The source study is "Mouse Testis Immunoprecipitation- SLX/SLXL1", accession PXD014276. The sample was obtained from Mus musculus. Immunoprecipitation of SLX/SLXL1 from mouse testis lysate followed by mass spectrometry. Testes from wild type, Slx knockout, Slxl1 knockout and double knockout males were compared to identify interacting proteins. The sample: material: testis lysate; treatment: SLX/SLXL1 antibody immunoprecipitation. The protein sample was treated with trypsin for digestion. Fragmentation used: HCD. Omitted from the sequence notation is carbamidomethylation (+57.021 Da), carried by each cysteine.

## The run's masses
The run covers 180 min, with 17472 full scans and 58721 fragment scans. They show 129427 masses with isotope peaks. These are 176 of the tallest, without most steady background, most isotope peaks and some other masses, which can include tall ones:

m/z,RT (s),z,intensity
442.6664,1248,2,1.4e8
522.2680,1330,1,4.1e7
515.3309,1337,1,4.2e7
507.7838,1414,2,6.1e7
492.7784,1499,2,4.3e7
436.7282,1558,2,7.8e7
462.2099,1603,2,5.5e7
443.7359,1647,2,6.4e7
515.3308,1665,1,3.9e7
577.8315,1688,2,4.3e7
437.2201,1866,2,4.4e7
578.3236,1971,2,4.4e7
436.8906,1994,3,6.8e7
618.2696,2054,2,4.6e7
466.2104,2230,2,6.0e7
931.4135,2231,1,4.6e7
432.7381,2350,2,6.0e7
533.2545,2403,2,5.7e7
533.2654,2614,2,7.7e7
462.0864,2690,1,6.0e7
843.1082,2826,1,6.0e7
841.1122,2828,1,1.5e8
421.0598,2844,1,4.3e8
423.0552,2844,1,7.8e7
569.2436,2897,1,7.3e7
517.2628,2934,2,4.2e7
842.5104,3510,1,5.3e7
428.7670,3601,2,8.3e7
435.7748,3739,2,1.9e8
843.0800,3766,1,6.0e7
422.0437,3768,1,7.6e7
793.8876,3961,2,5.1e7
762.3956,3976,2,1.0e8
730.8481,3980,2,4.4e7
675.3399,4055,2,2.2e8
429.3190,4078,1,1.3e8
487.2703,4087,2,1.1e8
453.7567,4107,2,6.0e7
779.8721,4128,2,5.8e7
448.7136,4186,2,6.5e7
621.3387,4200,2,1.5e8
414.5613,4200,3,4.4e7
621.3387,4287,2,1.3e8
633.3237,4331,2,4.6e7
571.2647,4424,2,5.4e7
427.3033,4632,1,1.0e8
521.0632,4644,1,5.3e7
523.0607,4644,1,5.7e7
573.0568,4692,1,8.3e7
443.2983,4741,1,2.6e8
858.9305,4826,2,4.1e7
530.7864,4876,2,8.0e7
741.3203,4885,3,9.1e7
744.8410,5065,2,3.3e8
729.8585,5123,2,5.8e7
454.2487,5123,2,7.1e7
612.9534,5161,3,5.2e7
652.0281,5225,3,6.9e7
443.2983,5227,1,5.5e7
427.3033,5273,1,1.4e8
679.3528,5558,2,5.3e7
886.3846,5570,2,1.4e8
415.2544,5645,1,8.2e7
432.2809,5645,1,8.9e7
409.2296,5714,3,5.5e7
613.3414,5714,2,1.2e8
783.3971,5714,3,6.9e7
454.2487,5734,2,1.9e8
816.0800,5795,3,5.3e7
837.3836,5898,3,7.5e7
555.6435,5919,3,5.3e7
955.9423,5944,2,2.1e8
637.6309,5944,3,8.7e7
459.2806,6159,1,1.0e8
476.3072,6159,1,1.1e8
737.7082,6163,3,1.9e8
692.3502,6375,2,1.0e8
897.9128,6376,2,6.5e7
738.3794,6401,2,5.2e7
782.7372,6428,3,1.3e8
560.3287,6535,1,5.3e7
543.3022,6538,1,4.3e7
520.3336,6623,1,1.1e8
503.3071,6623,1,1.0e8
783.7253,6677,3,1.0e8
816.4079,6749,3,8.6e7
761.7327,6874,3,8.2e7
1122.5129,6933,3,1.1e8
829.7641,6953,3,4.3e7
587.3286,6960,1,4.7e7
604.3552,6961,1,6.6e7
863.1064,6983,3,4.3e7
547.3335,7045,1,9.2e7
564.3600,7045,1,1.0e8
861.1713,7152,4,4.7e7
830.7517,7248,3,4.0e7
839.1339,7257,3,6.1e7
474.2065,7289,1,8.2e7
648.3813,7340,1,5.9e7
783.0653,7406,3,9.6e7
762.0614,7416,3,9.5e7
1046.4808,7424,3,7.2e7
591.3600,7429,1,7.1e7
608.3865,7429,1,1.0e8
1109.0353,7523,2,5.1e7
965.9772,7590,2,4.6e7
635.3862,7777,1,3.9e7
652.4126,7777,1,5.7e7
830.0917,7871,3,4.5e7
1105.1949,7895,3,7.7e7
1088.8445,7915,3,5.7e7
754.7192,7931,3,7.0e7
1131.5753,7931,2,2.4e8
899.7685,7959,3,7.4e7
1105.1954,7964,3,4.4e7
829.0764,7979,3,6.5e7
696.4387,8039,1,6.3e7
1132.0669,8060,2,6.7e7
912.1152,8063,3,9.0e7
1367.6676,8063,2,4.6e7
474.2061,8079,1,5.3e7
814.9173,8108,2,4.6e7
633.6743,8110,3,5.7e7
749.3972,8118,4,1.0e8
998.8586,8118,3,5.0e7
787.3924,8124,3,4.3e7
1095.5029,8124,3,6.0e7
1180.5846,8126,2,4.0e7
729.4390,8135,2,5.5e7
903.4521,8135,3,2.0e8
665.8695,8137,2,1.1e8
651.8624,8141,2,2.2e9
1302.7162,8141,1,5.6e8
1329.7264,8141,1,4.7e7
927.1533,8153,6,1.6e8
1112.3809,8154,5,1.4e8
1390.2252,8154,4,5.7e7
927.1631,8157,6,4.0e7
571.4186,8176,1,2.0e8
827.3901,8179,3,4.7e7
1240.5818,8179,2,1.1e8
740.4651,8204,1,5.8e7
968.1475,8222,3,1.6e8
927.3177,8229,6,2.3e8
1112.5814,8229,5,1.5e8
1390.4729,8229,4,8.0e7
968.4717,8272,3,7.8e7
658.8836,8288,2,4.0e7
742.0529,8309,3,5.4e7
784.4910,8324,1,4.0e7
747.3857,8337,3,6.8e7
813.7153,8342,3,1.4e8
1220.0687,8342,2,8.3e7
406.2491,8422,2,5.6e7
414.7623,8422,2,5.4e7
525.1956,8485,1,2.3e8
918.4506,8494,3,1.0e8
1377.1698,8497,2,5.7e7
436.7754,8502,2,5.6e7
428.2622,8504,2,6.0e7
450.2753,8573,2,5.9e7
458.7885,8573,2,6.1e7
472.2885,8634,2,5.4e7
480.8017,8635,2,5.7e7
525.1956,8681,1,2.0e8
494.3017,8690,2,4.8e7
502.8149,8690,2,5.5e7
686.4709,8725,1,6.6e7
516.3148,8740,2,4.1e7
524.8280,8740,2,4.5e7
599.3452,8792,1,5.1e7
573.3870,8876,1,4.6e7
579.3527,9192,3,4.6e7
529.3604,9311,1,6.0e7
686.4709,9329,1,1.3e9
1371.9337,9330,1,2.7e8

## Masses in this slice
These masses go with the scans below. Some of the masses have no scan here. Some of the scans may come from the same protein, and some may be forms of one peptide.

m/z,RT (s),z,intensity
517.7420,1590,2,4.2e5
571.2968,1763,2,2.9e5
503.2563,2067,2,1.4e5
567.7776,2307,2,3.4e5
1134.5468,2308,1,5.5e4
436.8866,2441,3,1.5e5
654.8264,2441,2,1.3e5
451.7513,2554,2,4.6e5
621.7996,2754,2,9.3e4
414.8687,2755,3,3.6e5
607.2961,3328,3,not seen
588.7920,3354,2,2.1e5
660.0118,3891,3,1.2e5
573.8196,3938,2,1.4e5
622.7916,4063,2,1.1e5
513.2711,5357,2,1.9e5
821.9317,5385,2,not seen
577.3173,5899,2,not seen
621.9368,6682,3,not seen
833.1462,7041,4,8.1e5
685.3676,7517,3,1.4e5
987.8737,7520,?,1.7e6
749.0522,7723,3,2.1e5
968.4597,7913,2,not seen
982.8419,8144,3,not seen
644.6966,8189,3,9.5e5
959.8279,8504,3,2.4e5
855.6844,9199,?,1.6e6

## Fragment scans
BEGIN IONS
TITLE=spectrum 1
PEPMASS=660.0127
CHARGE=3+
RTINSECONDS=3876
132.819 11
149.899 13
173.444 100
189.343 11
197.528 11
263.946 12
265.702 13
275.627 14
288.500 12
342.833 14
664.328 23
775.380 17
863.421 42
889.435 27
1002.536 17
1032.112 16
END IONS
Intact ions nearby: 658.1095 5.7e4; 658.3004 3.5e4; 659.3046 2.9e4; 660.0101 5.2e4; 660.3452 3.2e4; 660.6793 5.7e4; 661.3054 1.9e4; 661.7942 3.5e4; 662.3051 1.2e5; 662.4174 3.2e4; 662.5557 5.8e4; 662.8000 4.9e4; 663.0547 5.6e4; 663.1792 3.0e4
Matched peaks: 664.328 y7+, 863.421 y9+, 889.435 b8+
Top hit: MLAHPPQNLIAQSQSGTGK
Confidence: 90%

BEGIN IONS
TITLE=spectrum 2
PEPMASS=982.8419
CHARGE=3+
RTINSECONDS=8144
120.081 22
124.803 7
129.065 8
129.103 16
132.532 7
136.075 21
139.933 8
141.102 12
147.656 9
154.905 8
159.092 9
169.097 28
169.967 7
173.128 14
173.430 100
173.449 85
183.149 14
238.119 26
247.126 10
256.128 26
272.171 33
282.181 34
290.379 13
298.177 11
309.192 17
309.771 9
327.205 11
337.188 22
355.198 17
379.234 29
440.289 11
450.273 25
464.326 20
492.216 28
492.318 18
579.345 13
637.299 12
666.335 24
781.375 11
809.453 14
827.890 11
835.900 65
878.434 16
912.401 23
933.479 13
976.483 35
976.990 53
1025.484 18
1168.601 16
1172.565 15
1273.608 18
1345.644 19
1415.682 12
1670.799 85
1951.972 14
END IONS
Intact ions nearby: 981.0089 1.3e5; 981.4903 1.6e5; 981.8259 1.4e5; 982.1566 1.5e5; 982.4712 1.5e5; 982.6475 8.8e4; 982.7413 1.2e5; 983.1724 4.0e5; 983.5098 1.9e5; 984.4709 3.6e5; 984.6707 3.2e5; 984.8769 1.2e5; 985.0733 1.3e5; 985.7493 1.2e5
Matched peaks: 120.081 imm F, 141.102 internal-PA-CO, 169.097 internal-PA, 238.119 b3-H2O+, 256.128 b3+, 272.171 y2+, 282.181 internal-LPA, 298.177 internal-PTV, 327.205 a4+, 337.188 b4-H2O+, 355.198 b4+, 379.234 internal-PLPA, 450.273 b5-H2O+, 492.318 internal-PLPAL, 637.299 y10++, 666.335 y5+, 835.900 y15++, 912.401 y7+, 976.483 y18++, 976.990 y18++ iso1, 1025.484 y8+, 1172.565 y9+, 1273.608 y10+, 1415.682 y12+, 1670.799 y15+, 1951.972 y18+
Top hit: GPTVLTESPLPALPASAATFLMDQHEPR
Confidence: 90%

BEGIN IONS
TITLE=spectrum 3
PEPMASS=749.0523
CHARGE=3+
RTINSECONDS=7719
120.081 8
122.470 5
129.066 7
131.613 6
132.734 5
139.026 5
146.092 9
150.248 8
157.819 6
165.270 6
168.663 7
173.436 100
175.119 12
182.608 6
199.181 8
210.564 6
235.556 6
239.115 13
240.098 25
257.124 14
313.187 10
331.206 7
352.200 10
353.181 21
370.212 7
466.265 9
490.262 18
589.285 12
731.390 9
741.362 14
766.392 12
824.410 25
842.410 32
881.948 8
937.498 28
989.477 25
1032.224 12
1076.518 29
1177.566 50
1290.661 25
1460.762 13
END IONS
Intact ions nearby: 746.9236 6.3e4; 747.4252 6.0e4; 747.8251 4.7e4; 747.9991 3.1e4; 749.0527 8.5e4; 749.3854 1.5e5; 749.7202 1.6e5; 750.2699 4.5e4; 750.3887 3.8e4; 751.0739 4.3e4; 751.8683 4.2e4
Matched peaks: 120.081 imm F, 129.066 internal-AG, 175.119 y1+, 239.115 b2-H2O+, 240.098 b2-NH3+, 257.124 b2+, 313.187 internal-AAGL, 352.200 b3-H2O+, 353.181 b3-NH3+, 370.212 b3+, 466.265 b4-NH3+, 490.262 y4+, 589.285 y10++, 741.362 y6+, 766.392 y14++, 824.410 b8-H2O+, 842.410 b8+, 937.498 b9-H2O+, 989.477 y8+, 1076.518 y9+, 1177.566 y10+, 1290.661 y11+, 1460.762 y13+
Top hit: QQLLCAAGLLTSFTNHTVDR
Confidence: 99%

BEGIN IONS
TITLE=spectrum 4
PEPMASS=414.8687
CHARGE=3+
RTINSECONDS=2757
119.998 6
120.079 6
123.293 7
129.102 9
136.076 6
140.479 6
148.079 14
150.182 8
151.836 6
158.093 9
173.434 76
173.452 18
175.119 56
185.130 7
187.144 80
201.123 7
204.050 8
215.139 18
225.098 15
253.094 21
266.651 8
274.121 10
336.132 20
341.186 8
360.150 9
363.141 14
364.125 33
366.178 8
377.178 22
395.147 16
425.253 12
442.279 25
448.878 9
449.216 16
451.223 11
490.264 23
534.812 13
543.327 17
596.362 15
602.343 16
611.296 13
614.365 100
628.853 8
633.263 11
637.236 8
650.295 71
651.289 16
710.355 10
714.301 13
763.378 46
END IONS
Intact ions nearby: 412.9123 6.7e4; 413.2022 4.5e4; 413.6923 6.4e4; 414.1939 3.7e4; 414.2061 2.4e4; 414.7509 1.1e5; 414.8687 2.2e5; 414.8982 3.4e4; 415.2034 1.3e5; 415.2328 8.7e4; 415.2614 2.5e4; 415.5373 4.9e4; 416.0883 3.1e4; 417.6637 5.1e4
Matched peaks: 158.093 y1-NH3+, 175.119 y1+, 360.150 y3-NH3+, 366.178 internal-DHL, 377.178 y3+, 490.264 y4+, 633.263 y5-NH3+, 650.295 y5+, 763.378 y6+
Top hit: VQDHLCLSDR
Confidence: 99%

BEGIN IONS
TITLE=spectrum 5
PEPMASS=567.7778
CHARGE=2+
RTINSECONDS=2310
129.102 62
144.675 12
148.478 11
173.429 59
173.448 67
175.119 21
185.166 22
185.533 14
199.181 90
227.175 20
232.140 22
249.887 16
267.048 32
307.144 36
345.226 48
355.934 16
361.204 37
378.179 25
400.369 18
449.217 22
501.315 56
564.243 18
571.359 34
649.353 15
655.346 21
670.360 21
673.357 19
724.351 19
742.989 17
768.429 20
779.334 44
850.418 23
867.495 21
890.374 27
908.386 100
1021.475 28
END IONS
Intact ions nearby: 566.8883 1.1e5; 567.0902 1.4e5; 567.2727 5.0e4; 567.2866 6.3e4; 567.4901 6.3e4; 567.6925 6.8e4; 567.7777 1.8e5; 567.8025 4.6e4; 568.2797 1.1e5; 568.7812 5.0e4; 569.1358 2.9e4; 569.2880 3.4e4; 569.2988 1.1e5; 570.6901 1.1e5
Matched peaks: 129.102 y1-H2O+, 199.181 a2+, 227.175 b2+, 307.144 y2+, 378.179 y3+, 449.217 y4+, 564.243 y5+, 779.334 y7+, 890.374 y8-H2O+, 908.386 y8+
Top hit: LIENTDAACK
Confidence: 99%

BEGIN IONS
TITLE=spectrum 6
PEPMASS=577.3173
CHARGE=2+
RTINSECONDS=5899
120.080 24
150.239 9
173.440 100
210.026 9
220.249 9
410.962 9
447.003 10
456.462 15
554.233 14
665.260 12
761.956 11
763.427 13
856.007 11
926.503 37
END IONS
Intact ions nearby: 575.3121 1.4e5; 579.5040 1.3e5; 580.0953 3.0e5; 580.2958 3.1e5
Matched peaks: 120.080 imm F, 763.427 y6+, 926.503 y7+
Top hit: VQYFNEILK
Confidence: 90%

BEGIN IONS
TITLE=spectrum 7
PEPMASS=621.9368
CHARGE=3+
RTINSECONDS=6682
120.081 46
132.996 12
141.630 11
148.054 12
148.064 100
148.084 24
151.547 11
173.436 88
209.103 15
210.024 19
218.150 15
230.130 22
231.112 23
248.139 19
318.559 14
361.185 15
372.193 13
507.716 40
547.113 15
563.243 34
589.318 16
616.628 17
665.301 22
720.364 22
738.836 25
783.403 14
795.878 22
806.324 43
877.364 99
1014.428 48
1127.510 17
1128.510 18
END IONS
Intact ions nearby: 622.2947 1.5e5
Matched peaks: none made
Top hit: no reliable match
Seems to contain ions of: QFLFAMLHAQDSDEGR (3+, m/z 622.29): 361.185 y3+, 563.243 y5+, 806.324 y7+, 877.364 y8+, 1014.428 y9+, 1127.510 y10+

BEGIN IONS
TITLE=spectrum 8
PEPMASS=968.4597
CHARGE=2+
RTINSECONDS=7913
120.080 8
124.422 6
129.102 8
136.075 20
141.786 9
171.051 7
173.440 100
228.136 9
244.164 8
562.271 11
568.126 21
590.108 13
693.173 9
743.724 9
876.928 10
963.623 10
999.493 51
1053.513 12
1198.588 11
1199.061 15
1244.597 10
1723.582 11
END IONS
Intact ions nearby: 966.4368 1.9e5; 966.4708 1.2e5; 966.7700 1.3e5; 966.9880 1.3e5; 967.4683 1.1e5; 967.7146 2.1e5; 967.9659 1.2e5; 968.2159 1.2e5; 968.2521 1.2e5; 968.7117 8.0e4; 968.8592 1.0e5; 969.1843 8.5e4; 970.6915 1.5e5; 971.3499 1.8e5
Matched peaks: none made
Top hit: none found

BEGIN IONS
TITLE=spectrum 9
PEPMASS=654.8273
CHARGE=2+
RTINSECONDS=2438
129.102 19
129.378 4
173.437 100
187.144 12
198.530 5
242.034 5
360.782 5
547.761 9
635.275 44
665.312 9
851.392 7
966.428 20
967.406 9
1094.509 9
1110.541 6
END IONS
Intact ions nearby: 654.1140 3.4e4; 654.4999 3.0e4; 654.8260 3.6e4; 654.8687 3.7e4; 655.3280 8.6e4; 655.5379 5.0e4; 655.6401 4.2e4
Matched peaks: 129.102 y1-H2O+, 187.144 a2+, 547.761 y9++, 665.312 y6+, 851.392 y7+, 966.428 y8+, 1094.509 y9+
Top hit: TIKDWTSSNEK
Confidence: 90%

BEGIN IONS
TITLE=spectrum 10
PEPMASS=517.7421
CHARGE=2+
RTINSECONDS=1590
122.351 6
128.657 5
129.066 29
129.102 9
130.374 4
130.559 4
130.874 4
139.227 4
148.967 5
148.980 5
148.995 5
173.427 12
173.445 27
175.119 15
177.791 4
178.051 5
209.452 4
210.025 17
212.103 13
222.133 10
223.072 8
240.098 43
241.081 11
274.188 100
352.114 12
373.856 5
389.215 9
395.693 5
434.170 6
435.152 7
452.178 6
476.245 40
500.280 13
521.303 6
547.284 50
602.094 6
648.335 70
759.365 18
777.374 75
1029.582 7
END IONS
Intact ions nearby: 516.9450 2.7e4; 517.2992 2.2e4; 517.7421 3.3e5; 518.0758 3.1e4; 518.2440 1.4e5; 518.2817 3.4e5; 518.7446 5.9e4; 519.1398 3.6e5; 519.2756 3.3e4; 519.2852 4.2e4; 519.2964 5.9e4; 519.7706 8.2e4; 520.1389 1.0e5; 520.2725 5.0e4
Matched peaks: 175.119 y1+, 240.098 b2-H2O+, 241.081 b2-NH3+, 274.188 y2+, 389.215 y3+, 476.245 y4+, 547.284 y5+, 648.335 y6+, 759.365 y7-H2O+, 777.374 y7+
Top hit: EQETASDVR
Confidence: 99%

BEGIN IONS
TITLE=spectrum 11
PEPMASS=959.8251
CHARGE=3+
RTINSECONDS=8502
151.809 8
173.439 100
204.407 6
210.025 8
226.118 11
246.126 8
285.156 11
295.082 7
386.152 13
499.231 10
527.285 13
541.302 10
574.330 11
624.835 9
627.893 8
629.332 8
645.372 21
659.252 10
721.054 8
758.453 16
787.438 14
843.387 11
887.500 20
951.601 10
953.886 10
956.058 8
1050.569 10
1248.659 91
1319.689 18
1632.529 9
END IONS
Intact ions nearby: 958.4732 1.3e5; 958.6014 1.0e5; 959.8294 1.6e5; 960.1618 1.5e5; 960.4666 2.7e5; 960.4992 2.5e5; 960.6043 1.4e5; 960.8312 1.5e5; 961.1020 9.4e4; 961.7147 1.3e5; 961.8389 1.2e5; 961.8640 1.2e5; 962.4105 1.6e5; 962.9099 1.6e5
Matched peaks: 226.118 internal-PQ, 285.156 b3+, 386.152 internal-PQC, 499.231 internal-PQCL, 527.285 b5+, 574.330 y5+, 624.835 y11++, 645.372 y6+, 758.453 y7+, 787.438 b7+, 887.500 y8+, 1050.569 y9+, 1248.659 y11+, 1319.689 y12+
Top hit: VNALELFPQCLCLAPTYELALQTGR
Confidence: 90%

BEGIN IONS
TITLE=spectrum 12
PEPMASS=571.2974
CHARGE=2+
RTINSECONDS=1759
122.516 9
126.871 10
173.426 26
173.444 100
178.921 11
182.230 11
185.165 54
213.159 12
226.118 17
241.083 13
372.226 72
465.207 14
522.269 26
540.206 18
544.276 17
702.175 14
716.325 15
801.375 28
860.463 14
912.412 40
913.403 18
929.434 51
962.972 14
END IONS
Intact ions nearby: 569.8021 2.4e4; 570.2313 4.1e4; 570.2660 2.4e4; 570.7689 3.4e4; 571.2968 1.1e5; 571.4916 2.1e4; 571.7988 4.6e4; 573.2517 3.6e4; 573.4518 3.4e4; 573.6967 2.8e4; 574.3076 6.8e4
Matched peaks: 185.165 a2+, 213.159 b2+, 226.118 internal-PQ, 372.226 y3+, 544.276 y5+, 801.375 y7+, 912.412 y8-NH3+, 929.434 y8+
Top hit: VIQEQGDPQK
Confidence: 90%

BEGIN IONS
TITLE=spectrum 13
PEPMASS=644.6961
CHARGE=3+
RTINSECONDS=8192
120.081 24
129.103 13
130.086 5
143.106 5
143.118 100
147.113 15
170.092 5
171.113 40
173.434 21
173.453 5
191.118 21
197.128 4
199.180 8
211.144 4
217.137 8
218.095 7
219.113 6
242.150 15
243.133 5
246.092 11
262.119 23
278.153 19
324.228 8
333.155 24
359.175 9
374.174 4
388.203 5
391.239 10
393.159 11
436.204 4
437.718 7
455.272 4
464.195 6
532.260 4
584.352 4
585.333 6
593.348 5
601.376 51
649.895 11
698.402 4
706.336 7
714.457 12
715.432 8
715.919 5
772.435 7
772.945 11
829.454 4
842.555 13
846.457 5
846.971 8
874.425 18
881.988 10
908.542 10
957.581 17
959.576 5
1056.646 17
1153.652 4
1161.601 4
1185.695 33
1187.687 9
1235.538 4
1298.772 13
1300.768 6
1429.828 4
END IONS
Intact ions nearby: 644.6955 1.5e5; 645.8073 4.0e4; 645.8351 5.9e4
Matched peaks: 120.081 imm F, 129.103 y1-H2O+, 130.086 y1-NH3+, 143.118 a2+, 147.113 y1+, 171.113 b2+, 191.118 internal-AF-CO, 211.144 internal-LP, 218.095 internal-NM-CO, 219.113 internal-AF, 242.150 b3+, 243.133 internal-IE, 246.092 internal-NM, 262.119 internal-FN, 278.153 y2+, 324.228 internal-LPL, 333.155 internal-AFN, 359.175 internal-NMI, 374.174 internal-MIE, 391.239 y3+, 393.159 internal-FNM, 455.272 internal-PLLM, 464.195 internal-AFNM, 584.352 y5-NH3+, 593.348 y10++, 601.376 y5+, 649.895 y11++, 714.457 y6+, 772.435 y13++, 842.555 y7+, 957.581 y8+, 1056.646 y9+, 1185.695 y10+, 1298.772 y11+, 1429.828 y12+
Top hit: GLAFNMIEVDKLPLLMK
Confidence: 99%

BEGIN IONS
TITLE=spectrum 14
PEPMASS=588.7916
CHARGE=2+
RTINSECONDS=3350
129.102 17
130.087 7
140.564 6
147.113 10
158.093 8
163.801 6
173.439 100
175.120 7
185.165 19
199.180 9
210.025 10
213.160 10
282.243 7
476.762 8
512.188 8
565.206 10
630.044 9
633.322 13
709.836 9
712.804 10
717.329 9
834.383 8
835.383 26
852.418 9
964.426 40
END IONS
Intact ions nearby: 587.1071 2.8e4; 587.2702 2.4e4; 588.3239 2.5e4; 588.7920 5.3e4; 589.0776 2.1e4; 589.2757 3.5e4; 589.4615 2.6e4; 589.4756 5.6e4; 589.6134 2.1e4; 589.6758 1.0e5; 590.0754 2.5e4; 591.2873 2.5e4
Matched peaks: 158.093 y1-NH3+, 175.120 y1+, 185.165 a2+, 213.160 b2+, 633.322 y5+, 835.383 y7+, 964.426 y8+
Top hit: VLESDLSEER
Confidence: 90%

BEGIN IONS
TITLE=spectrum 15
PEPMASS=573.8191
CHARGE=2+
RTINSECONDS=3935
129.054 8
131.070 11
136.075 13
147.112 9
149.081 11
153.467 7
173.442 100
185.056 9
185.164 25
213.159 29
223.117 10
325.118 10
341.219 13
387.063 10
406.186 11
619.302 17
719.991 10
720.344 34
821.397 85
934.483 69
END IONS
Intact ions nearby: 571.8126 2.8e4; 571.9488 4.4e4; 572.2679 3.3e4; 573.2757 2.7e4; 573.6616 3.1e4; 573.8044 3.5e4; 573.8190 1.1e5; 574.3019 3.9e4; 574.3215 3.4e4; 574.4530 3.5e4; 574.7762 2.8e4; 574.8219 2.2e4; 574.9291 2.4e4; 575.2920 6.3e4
Matched peaks: 185.164 a2+, 213.159 b2+, 406.186 y3+, 619.302 y5+, 720.344 y6+, 821.397 y7+, 934.483 y8+
Top hit: VLITTNVCAR
Confidence: 99%

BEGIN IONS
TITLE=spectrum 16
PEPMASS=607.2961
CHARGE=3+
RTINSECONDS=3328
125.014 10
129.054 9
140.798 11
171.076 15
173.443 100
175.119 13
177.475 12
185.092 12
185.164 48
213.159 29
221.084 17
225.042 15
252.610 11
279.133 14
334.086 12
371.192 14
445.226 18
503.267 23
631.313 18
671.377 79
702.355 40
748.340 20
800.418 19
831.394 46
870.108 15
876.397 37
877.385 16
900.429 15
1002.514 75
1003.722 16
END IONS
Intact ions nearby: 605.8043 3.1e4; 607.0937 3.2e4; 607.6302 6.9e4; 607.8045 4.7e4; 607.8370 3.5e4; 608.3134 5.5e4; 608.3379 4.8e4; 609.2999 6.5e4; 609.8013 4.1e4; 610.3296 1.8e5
Matched peaks: 175.119 y1+, 371.192 internal-QLE, 503.267 y4+, 631.313 y5+, 702.355 y6+, 748.340 b7+, 831.394 y7+, 876.397 b8+
Top hit: [Gln->pyro-Glu]-QAAHTQQQLEAQAQER
Confidence: 90%

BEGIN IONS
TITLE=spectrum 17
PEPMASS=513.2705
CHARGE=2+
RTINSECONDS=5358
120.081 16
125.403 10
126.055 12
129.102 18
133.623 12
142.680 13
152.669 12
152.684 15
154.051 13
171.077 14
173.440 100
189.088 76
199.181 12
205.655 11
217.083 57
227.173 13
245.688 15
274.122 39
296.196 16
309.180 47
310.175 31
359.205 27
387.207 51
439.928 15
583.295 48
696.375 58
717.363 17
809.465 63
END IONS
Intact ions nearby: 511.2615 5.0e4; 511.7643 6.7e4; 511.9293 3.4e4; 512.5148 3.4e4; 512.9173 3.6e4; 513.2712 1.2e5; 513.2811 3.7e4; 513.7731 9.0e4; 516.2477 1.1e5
Matched peaks: 129.102 y1-H2O+, 189.088 a2+, 217.083 b2+, 274.122 internal-LC, 310.175 y2+, 387.207 internal-LLC, 583.295 y4+, 696.375 y5+, 809.465 y6+
Top hit: SELLCLYK
Confidence: 99%

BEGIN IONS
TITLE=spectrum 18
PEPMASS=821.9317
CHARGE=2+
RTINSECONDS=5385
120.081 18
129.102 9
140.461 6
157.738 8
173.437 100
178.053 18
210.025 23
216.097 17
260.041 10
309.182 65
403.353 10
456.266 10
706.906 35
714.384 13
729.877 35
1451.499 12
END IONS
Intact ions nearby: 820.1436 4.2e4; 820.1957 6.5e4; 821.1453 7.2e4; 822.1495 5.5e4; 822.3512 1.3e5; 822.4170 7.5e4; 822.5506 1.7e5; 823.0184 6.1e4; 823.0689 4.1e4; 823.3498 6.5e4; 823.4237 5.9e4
Matched peaks: none made
Top hit: unassigned

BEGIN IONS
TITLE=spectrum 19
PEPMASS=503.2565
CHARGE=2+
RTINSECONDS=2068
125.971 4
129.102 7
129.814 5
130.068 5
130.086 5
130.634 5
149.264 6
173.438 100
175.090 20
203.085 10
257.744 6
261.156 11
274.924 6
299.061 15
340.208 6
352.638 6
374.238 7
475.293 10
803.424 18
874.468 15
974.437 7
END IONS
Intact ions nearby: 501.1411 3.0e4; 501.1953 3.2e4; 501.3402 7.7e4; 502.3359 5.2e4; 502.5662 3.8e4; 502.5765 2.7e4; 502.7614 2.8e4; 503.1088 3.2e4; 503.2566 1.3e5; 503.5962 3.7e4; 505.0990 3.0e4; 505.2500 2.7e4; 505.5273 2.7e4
Matched peaks: 129.102 y1-H2O+, 130.086 y1-NH3+, 175.090 a2+, 203.085 b2+, 261.156 y2+, 374.238 y3+, 475.293 y4+, 803.424 y7+, 874.468 y8+
Top hit: MAAQETINK
Confidence: 99%

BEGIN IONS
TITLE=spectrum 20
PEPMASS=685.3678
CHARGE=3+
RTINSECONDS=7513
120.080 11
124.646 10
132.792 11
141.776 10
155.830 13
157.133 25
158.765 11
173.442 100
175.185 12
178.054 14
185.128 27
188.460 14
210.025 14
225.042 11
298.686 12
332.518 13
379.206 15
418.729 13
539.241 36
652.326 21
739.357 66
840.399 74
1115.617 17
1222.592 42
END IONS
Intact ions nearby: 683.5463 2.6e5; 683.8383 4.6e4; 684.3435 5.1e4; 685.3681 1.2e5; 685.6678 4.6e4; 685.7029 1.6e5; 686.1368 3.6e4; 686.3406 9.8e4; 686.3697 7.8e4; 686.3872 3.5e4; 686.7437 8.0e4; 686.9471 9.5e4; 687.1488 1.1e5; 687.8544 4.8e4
Matched peaks: 120.080 imm F, 157.133 a2+, 185.128 b2+, 379.206 y3+, 539.241 y4+, 652.326 y5+, 739.357 y6+, 840.399 y7+, 1115.617 b11+, 1222.592 y11+
Top hit: ALLNVIHAPDAVTSLCFGR
Confidence: 90%

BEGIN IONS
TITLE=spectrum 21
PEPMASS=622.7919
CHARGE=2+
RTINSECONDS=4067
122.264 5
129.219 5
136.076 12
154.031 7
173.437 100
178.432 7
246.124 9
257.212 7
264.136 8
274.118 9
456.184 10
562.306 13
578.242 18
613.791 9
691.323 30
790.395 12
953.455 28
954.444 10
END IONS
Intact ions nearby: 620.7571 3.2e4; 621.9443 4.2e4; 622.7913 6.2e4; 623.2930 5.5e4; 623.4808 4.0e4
Matched peaks: 136.076 imm Y, 264.136 a2+, 274.118 b2-H2O+, 578.242 y4+, 613.791 precursor-H2O++, 691.323 y5+, 790.395 y6+, 953.455 y7+
Top hit: QYYVLCENR
Confidence: 99%

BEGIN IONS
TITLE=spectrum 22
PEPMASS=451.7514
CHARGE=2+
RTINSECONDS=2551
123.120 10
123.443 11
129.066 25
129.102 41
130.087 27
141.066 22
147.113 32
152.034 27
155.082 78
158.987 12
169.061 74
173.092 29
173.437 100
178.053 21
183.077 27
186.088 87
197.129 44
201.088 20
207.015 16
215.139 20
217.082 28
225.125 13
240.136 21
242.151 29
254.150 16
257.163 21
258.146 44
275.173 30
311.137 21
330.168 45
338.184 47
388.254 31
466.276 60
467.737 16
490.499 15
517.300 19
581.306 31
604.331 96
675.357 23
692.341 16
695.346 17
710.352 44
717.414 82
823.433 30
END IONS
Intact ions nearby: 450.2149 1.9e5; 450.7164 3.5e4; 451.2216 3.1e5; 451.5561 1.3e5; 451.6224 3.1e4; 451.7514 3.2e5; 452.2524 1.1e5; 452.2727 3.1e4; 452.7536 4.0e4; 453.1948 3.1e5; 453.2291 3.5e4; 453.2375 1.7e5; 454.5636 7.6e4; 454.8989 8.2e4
Matched peaks: 129.102 y1-H2O+, 130.087 y1-NH3+, 147.113 y1+, 169.061 b2-NH3+, 186.088 b2+, 257.163 y2-H2O+, 258.146 y2-NH3+, 275.173 y2+, 330.168 internal-LSE, 388.254 y3+, 517.300 y4+, 604.331 y5+, 717.414 y6+
Top hit: GQLSELQK
Confidence: 99%

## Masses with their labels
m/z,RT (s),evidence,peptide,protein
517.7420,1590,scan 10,EQETASDVR,Pcnt
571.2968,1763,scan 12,VIQEQGDPQK,Pcnt
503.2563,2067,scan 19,MAAQETINK,Ccdc38
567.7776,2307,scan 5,LIENTDAACK,Gstk1
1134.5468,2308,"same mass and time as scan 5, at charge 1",LIENTDAACK,Gstk1
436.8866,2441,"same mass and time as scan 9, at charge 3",TIKDWTSSNEK,Pcnt
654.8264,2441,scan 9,TIKDWTSSNEK,Pcnt
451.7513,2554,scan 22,GQLSELQK,Pcnt
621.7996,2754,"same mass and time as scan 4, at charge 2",VQDHLCLSDR,Pcnt
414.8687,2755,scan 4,VQDHLCLSDR,Pcnt
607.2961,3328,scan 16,[Gln->pyro-Glu]-QAAHTQQQLEAQAQER,Pcnt
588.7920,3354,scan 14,VLESDLSEER,Ccdc30
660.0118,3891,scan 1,MLAHPPQNLIAQSQSGTGK,Ddx25
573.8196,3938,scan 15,VLITTNVCAR,Ddx25
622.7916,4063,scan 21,QYYVLCENR,Ddx25
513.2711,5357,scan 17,SELLCLYK,Ccdc30
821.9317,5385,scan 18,no label,-
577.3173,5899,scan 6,VQYFNEILK,Ccdc30
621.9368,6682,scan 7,no label,-
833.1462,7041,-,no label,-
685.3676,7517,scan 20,ALLNVIHAPDAVTSLCFGR,Bbs1
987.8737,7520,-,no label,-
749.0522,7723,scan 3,QQLLCAAGLLTSFTNHTVDR,Pcnt
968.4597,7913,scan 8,no label,-
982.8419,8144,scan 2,GPTVLTESPLPALPASAATFLMDQHEPR,Bbs1
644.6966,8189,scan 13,GLAFNMIEVDKLPLLMK,Ddx25
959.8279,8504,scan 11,VNALELFPQCLCLAPTYELALQTGR,Ddx25
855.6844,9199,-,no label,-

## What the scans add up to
- Scans 1, 11, 13, 15 and 21: 5 peptides of ATP-dependent RNA helicase DDX25 (Ddx25, Q9QY15). These scans cover residues 132-150, 162-186, 315-323, 392-401 and 443-459 of its 484 residues.
- Scans 2 and 20: 2 peptides of BBSome complex member BBS1 (Bbs1, Q3V3N7). These scans cover residues 73-100 and 362-380 of its 593 residues.
- Scans 3, 4, 9, 10, 12, 16 and 22: 7 peptides of Pericentrin (Pcnt, P48725). These scans cover residues 2136-2155, 2229-2237, 2379-2386, 2455-2470 and 2542-2572 of its 2898 residues.
- Scans 6, 14 and 17: 3 peptides of Coiled-coil domain containing 30 (Ccdc30, A0A571BEJ8). These scans cover residues 9-17, 25-34 and 63-70 of its 711 residues.